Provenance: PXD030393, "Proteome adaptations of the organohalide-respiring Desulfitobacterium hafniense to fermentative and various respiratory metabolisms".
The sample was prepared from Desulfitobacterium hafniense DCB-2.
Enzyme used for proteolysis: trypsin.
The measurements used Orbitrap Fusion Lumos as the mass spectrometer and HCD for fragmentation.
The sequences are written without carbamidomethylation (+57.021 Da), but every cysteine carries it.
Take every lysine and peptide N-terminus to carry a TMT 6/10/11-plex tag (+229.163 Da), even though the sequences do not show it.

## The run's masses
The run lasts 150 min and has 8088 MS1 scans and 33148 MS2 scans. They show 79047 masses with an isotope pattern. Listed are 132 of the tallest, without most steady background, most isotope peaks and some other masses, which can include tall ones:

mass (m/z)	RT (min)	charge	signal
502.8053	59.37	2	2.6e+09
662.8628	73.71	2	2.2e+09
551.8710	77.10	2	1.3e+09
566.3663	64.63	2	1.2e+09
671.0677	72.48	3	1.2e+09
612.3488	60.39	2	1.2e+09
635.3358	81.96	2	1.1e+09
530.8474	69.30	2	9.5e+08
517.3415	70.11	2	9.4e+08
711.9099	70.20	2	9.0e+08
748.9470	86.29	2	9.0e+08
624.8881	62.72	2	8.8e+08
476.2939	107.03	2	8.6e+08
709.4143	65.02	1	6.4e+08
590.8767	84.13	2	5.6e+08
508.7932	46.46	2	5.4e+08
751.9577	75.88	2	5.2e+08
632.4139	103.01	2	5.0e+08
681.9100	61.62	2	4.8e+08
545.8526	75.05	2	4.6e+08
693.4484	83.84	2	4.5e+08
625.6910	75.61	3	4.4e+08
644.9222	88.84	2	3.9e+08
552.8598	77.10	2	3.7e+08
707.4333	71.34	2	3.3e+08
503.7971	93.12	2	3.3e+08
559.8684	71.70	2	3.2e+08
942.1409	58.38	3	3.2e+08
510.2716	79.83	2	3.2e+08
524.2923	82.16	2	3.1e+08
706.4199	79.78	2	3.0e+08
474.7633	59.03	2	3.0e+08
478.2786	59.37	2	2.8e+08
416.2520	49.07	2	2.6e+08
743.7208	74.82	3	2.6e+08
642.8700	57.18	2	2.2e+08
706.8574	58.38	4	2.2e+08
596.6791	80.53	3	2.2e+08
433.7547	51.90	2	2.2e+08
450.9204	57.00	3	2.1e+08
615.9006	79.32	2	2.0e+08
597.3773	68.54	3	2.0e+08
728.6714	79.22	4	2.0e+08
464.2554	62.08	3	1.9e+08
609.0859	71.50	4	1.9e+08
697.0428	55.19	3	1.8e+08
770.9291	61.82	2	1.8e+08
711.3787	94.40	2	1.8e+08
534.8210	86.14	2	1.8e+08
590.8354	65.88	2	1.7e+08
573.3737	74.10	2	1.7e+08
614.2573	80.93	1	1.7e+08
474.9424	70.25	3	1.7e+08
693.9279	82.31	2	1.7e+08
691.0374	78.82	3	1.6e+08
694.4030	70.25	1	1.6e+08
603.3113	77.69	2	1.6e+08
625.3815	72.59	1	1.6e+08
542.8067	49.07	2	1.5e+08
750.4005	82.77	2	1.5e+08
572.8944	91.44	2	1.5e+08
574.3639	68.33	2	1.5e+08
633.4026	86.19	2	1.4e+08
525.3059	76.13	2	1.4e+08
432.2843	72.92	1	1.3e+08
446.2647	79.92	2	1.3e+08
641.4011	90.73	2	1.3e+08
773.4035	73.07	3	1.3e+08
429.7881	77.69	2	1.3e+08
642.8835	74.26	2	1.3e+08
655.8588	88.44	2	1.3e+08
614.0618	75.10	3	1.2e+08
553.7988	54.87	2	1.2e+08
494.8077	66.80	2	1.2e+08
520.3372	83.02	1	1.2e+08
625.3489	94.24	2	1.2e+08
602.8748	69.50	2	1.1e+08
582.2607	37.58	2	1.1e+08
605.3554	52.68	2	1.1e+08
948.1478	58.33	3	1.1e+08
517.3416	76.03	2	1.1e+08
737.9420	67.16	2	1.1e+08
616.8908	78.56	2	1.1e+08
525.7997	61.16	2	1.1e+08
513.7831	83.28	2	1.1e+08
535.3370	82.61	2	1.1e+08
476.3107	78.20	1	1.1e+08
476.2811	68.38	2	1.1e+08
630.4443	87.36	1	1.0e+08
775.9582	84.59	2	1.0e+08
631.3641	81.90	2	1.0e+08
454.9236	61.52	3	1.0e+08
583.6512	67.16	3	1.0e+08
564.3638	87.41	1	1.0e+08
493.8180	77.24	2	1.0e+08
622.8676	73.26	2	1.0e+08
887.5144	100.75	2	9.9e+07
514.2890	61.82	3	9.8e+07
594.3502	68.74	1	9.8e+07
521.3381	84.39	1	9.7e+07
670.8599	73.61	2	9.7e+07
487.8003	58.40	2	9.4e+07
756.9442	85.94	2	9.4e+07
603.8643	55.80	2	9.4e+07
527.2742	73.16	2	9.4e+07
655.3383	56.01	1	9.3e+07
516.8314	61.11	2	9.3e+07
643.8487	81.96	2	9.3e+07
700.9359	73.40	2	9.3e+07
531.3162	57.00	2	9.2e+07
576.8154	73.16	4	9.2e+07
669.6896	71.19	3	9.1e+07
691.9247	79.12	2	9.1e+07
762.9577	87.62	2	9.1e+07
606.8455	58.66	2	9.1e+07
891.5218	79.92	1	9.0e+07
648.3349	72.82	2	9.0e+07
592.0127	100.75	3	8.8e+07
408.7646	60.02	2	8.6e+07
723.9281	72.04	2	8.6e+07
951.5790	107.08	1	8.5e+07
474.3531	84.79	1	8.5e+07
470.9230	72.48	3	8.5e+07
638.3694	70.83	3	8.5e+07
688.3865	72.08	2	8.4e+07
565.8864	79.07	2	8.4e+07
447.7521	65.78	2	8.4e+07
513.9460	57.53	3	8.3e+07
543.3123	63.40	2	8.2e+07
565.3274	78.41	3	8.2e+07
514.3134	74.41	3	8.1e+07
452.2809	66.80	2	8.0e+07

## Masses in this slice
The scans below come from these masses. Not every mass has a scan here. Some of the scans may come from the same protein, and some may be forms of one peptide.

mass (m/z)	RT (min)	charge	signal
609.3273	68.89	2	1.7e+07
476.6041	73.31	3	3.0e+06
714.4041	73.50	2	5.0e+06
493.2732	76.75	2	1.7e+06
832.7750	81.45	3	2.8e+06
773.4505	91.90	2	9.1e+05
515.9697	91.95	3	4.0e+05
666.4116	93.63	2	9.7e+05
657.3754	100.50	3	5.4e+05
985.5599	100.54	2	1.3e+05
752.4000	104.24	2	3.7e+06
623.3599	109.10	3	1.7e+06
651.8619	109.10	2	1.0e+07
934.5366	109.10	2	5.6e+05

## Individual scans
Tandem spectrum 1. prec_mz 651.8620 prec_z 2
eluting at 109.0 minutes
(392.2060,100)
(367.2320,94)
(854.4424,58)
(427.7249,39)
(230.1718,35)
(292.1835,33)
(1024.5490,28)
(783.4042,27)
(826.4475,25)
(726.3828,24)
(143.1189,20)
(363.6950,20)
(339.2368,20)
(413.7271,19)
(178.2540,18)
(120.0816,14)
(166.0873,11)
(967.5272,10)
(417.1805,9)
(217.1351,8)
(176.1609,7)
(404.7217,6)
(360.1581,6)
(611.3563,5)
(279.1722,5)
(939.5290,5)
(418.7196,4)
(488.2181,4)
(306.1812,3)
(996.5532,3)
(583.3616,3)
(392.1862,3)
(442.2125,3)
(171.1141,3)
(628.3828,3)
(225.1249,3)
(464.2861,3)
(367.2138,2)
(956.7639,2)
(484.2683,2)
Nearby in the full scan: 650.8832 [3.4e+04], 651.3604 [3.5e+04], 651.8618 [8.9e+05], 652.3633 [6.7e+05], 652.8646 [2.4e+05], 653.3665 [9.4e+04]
Peptide matches:
#1 HPFDGALGIF [99%]
Peak identities: Imm-F (120.0816), internal-LG-28 (143.1189), y1 (166.0873), internal-LG (171.1141), intact tag (230.1718), y2 (279.1722), a1 (339.2368), internal-PFD (360.1581), b1 (367.2320), b5^2 (392.2060), internal-PFDG (417.1805), b6-18^2 (418.7196), b6^2 (427.7249), b2 (464.2861), b7^2 (484.2683), internal-PFDGA (488.2181), a3 (583.3616), b3 (611.3563), b4 (726.3828), b5 (783.4042), a6 (826.4475), b6 (854.4424), a7 (939.5290), b7 (967.5272), a8 (996.5532), b8 (1024.5490)

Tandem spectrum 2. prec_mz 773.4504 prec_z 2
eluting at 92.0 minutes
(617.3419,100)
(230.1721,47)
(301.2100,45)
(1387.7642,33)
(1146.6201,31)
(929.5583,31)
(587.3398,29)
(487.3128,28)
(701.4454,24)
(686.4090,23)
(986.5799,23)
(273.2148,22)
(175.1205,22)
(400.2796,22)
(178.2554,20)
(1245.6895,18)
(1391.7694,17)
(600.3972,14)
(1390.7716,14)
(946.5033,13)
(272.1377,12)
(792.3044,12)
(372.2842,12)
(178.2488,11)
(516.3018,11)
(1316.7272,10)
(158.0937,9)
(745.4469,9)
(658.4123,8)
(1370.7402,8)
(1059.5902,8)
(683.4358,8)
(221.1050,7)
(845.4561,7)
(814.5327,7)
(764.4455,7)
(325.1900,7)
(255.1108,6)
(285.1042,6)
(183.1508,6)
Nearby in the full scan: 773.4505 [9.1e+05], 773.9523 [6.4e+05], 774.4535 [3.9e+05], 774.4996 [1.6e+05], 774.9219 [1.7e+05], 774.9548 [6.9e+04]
Peptide matches:
#1 AVSLTIDGLSANR [99%]
Peak identities: y1-17 (158.0937), y1 (175.1205), intact tag (230.1721), y2-17 (272.1377), a1 (273.2148), b1 (301.2100), a2 (372.2842), b2 (400.2796), b3 (487.3128), b4 (600.3972), y6 (617.3419), b5-18 (683.4358), b5 (701.4454), p-18^2 (764.4455), b6 (814.5327), y8 (845.4561), b7 (929.5583), y9 (946.5033), b8 (986.5799), y10 (1059.5902), y11 (1146.6201), y12 (1245.6895)

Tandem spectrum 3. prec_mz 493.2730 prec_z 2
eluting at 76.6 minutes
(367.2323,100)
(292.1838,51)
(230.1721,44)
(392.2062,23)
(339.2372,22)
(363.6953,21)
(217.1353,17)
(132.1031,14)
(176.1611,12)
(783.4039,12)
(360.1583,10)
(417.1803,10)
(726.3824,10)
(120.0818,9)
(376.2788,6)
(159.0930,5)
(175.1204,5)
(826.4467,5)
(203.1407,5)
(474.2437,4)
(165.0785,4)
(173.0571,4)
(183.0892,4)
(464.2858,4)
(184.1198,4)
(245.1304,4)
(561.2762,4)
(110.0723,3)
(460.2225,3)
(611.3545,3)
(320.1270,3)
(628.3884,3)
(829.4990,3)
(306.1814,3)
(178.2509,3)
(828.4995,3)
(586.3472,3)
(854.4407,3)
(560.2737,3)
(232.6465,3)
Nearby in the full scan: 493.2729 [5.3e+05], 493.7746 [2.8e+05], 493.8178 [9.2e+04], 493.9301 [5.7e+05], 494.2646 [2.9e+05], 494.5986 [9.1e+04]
Relative to scan 1, this peptide measures about 317.18 Da lighter. Recurring here: scan 1's b1, b2, b3, b4, b5, b5^2 and b6.
Peptide matches:
#1 HPFDGAL [99%]
Peak identities: Imm-H (110.0723), Imm-F (120.0818), y1 (132.1031), internal-DG (173.0571), y2 (203.1407), internal-PF-28 (217.1353), intact tag (230.1721), internal-PF (245.1304), internal-FDG (320.1270), a1 (339.2372), internal-PFD (360.1583), b4^2 (363.6953), b1 (367.2323), b5^2 (392.2062), internal-PFDG (417.1803), b2 (464.2858), b3 (611.3545), b4 (726.3824), b5 (783.4039), a6 (826.4467), b6 (854.4407)

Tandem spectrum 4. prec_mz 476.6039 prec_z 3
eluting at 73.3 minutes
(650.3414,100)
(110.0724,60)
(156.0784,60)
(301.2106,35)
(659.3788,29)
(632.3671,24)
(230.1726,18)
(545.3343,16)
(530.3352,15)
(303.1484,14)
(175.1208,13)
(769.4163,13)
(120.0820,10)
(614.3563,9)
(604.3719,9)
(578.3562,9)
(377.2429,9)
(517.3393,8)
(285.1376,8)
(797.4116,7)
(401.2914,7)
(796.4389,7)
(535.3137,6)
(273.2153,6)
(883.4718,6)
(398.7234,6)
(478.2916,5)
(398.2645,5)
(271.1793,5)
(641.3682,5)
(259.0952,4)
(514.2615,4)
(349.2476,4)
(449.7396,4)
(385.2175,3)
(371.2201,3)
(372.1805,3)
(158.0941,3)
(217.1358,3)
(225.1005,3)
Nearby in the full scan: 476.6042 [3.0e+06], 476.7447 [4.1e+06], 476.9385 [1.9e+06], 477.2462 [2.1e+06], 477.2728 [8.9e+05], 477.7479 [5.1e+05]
Peptide matches:
#1 APFSHEELIR [99%]
Peak identities: Imm-H (110.0724), Imm-F (120.0820), y1-17 (158.0941), y1 (175.1208), internal-SH (225.1005), intact tag (230.1726), internal-EE (259.0952), y2-17 (271.1793), a1 (273.2153), b1 (301.2106), internal-EEL (372.1805), b5^2 (385.2175), b2 (398.2645), y6^2 (398.7234), y3 (401.2914), b6^2 (449.7396), b7^2 (514.2615), a3 (517.3393), y4 (530.3352), b3 (545.3343), a4 (604.3719), b4-18 (614.3563), b4 (632.3671), y5-18 (641.3682), y5 (659.3788), y6 (796.4389), y7 (883.4718)

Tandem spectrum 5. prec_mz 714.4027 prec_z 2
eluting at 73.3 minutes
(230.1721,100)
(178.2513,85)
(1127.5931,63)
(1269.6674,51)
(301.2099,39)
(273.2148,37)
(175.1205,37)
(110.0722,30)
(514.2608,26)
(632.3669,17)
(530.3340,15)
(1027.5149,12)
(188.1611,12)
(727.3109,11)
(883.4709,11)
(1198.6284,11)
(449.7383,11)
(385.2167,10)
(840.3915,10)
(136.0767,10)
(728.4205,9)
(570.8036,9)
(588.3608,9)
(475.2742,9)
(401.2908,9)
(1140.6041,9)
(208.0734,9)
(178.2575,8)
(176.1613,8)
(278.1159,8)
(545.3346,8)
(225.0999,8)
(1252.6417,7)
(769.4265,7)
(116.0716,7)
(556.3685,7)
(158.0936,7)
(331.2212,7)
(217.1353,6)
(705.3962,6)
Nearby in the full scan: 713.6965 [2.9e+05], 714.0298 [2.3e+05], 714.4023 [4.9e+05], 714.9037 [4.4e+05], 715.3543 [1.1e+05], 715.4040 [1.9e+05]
Same neutral mass as scan 4, at another charge and at about the same time. Recurring here: scan 4's b4, b5^2, b6^2, b7^2, y1, y3, y4 and y7.
Peptide matches:
#1 APFSHEELIR [99%]
Peak identities: Imm-H (110.0722), y1-17 (158.0936), y1 (175.1205), internal-SH (225.0999), intact tag (230.1721), a1 (273.2148), b1 (301.2099), b5^2 (385.2167), y3 (401.2908), b6^2 (449.7383), b7^2 (514.2608), y4 (530.3340), b3 (545.3346), b8^2 (570.8036), b4 (632.3669), p-18^2 (705.3962), internal-PFSHEE (727.3109), b5 (769.4265), y7 (883.4709), b7 (1027.5149), y9 (1127.5931), b8 (1140.6041)

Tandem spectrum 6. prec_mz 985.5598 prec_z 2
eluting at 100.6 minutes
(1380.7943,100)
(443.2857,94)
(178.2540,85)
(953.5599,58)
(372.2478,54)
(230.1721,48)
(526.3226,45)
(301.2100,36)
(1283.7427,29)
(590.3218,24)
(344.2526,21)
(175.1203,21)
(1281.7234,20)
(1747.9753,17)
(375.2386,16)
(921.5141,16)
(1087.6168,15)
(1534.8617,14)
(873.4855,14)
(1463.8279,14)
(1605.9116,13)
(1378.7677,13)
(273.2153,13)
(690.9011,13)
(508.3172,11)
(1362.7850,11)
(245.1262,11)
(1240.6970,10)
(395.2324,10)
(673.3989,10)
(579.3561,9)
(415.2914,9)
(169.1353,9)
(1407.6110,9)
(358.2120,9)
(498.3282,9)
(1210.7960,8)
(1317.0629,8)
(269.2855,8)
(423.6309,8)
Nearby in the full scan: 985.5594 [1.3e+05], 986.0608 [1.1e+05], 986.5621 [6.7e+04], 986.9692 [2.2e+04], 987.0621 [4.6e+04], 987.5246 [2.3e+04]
Peptide matches:
#1 AAAM[+15.9949]PPVTIAAGLGELSR [99%]
Peak identities: y1 (175.1203), intact tag (230.1721), y2-17 (245.1262), a1 (273.2153), b1 (301.2100), a2 (344.2526), y3-17 (358.2120), b2 (372.2478), y3 (375.2386), internal-PPVT (395.2324), a3 (415.2914), b3 (443.2857), internal-PPVTI (508.3172), b4-64 (526.3226), internal-PPVTIA (579.3561), b4 (590.3218), y14^2 (690.9011), y9 (873.4855), p-64^2 (953.5599), y11 (1087.6168), y13 (1283.7427), y14-18 (1362.7850), y14 (1380.7943), y15-64 (1463.8279), y16-64 (1534.8617), y17-64 (1605.9116)

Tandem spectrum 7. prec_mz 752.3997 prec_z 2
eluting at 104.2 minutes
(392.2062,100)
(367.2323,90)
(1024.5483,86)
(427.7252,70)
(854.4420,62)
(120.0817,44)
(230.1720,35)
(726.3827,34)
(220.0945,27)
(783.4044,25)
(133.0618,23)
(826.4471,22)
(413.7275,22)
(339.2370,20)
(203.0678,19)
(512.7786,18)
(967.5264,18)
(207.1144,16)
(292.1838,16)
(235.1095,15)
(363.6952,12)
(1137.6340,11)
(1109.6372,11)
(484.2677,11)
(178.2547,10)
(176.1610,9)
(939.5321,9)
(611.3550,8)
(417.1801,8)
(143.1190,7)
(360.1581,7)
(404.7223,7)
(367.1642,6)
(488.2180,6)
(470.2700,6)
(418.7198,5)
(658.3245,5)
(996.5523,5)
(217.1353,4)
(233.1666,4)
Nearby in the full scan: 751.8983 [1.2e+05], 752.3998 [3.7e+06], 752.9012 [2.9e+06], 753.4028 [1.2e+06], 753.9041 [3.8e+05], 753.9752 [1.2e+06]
Relative to scan 1, the neutral mass is about 201.08 Da heavier. The peaks in common include that scan's b3, b4, b5, b6, b6^2, b7, b7^2 and b8. Shifted by that mass: that scan's y1 to 367.1642 (y3 here).
Peptide matches:
#1 HPFDGALGIFSN [99%]
Peak identities: Imm-F (120.0817), y1 (133.0618), y2-17 (203.0678), internal-FS-28 (207.1144), y2 (220.0945), intact tag (230.1720), internal-FS (235.1095), a1 (339.2370), internal-PFD (360.1581), y3 (367.1642), b1 (367.2323), internal-PFDG (417.1801), b6-18^2 (418.7198), b6^2 (427.7252), b7^2 (484.2677), internal-PFDGA (488.2180), b8^2 (512.7786), b3 (611.3550), b4 (726.3827), b5 (783.4044), a6 (826.4471), b6 (854.4420), a7 (939.5321), b7 (967.5264), a8 (996.5523), b8 (1024.5483), a9 (1109.6372), b9 (1137.6340)

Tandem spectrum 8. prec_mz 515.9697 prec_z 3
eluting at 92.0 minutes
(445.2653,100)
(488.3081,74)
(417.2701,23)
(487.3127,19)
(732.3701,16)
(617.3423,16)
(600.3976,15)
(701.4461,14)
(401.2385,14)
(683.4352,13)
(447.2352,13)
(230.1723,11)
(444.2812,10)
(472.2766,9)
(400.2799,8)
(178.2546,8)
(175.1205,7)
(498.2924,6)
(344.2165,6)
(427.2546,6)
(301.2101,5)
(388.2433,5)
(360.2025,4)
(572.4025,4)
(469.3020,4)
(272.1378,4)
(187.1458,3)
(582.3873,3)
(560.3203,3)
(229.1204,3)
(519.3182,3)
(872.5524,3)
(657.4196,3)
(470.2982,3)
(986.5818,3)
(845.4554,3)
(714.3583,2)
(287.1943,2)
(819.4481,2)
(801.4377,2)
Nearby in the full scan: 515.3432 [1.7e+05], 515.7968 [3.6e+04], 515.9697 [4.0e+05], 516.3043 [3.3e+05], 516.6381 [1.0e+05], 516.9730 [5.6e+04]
Same neutral mass as scan 2, at another charge and at about the same time. Recurring here: that scan's b2, b3, b4, b5, b8, y1, y6 and y8.
Peptide matches:
#1 AVSLTIDGLSANR [99%]
Peak identities: y1 (175.1205), intact tag (230.1723), y2-17 (272.1378), b1 (301.2101), y3 (360.2025), b2 (400.2799), y4 (447.2352), b3-18 (469.3020), b3 (487.3127), y5 (560.3203), a4 (572.4025), b4-18 (582.3873), b4 (600.3976), y6 (617.3423), b5-18 (683.4352), b5 (701.4461), y7-18 (714.3583), y7 (732.3701), y8 (845.4554), b8 (986.5818)

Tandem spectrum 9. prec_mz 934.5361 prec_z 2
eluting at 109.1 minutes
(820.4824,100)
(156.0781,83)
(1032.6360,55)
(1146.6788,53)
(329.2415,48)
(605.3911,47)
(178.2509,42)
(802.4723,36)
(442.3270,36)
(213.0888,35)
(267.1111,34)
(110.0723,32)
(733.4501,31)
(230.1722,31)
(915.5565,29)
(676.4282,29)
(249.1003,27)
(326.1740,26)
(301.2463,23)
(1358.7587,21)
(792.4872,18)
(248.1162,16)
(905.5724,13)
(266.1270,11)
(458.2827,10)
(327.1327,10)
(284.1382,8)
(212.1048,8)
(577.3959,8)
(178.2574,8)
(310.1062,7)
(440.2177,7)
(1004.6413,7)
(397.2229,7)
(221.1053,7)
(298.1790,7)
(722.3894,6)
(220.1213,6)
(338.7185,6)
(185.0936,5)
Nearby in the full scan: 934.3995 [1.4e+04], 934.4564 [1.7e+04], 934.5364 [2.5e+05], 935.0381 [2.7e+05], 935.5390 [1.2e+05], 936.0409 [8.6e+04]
Peptide matches:
#1 VIYAGSLVNPDILQH [99%]
Peak identities: Imm-H (110.0723), y1 (156.0781), internal-PD-28 (185.0936), internal-NP (212.1048), internal-PD (213.0888), intact tag (230.1722), y2-18 (266.1270), y2-17 (267.1111), y2 (284.1382), a1 (301.2463), internal-PDI (326.1740), internal-NPD (327.1327), b1 (329.2415), y3 (397.2229), internal-NPDI (440.2177), b2 (442.3270), a3 (577.3959), b3 (605.3911), b4 (676.4282), y6 (722.3894), b5 (733.4501), a6 (792.4872), b6-18 (802.4723), b6 (820.4824), b7-18 (915.5565), a8 (1004.6413), b8 (1032.6360), b9 (1146.6788), b11 (1358.7587)

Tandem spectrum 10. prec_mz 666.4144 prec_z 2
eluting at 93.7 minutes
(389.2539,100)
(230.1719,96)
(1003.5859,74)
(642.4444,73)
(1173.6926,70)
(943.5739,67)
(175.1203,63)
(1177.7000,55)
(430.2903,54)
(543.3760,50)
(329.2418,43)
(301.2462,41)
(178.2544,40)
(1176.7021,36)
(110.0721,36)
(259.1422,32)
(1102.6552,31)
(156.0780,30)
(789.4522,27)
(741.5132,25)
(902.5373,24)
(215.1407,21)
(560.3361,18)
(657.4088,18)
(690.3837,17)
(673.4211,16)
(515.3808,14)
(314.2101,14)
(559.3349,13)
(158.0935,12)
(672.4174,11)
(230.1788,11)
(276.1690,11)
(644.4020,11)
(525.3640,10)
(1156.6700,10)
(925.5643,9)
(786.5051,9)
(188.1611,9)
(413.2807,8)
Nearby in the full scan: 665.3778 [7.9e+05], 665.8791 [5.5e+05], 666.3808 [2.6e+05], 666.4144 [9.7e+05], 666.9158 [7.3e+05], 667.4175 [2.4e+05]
Peptide matches:
#1 VTIVVSDITR [99%]
Peak identities: y1-17 (158.0935), y1 (175.1203), internal-TI (215.1407), intact tag (230.1719), y2-17 (259.1422), y2 (276.1690), a1 (301.2462), internal-TIV (314.2101), b1 (329.2418), y3 (389.2539), internal-TIVV (413.2807), b2 (430.2903), a3 (515.3808), b3-18 (525.3640), b3 (543.3760), b4 (642.4444), p-18^2 (657.4088), y6 (690.3837), b5 (741.5132), y7 (789.4522), y8 (902.5373), b7-18 (925.5643), b7 (943.5739), y9 (1003.5859)

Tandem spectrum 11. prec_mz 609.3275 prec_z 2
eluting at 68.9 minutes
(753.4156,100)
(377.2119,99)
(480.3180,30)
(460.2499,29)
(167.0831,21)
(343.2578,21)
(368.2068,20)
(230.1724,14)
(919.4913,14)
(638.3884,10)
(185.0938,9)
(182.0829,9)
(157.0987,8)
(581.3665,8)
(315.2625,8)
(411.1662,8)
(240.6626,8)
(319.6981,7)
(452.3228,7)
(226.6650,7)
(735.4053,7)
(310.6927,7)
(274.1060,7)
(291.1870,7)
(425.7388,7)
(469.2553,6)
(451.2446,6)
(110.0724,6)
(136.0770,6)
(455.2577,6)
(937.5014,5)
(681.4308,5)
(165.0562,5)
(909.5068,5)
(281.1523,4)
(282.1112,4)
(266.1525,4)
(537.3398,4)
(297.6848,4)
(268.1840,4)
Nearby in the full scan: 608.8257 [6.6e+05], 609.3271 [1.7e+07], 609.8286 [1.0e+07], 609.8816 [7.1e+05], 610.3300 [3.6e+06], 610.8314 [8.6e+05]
Peptide matches:
#1 LHTGDPSVY [99%]
Peak identities: Imm-H (110.0724), Imm-Y (136.0770), internal-PS-28 (157.0987), internal-PS-18 (167.0831), y1 (182.0829), internal-PS (185.0938), intact tag (230.1724), internal-TGD (274.1060), y2 (281.1523), b4-18^2 (310.6927), a1 (315.2625), b4^2 (319.6981), b1 (343.2578), b5-18^2 (368.2068), b5^2 (377.2119), internal-HTGD (411.1662), b6^2 (425.7388), a2 (452.3228), b7-18^2 (460.2499), b7^2 (469.2553), b2 (480.3180), b3 (581.3665), b4 (638.3884), b5-18 (735.4053), b5 (753.4156), a7 (909.5068), b7-18 (919.4913), b7 (937.5014)

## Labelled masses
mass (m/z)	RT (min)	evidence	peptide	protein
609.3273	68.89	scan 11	LHTGDPSVY	Precorrin-4 C11-methyltransferase (B8G236)
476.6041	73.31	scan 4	APFSHEELIR	Reductive dehalogenase (B8FVZ1)
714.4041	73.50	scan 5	APFSHEELIR	Reductive dehalogenase (B8FVZ1)
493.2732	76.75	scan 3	HPFDGAL	Reductive dehalogenase (B8FVZ1)
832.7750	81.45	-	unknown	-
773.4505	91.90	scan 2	AVSLTIDGLSANR	selA
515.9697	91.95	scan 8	AVSLTIDGLSANR	selA
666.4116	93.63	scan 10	VTIVVSDITR	Uncharacterized protein (B8FP51)
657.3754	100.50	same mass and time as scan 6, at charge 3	AAAM[+15.9949]PPVTIAAGLGELSR	Reductive dehalogenase (B8FVZ1)
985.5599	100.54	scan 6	AAAM[+15.9949]PPVTIAAGLGELSR	Reductive dehalogenase (B8FVZ1)
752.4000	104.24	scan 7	HPFDGALGIFSN	Reductive dehalogenase (B8FVZ1)
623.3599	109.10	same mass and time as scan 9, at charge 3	VIYAGSLVNPDILQH	Precorrin-4 C11-methyltransferase (B8G236)
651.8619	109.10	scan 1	HPFDGALGIF	Reductive dehalogenase (B8FVZ1)
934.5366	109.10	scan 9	VIYAGSLVNPDILQH	Precorrin-4 C11-methyltransferase (B8G236)

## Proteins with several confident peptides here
- Scans 1, 3, 4, 5, 6 and 7: 5 peptides of Reductive dehalogenase (Dhaf_0713, B8FVZ1). These scans cover residues 132-143, 199-208 and 284-301 of its 458 residues.
- Scans 9 and 11: 2 peptides of Precorrin-4 C11-methyltransferase (Dhaf_1298, B8G236). These scans cover residues 39-53 and 88-96 of its 261 residues.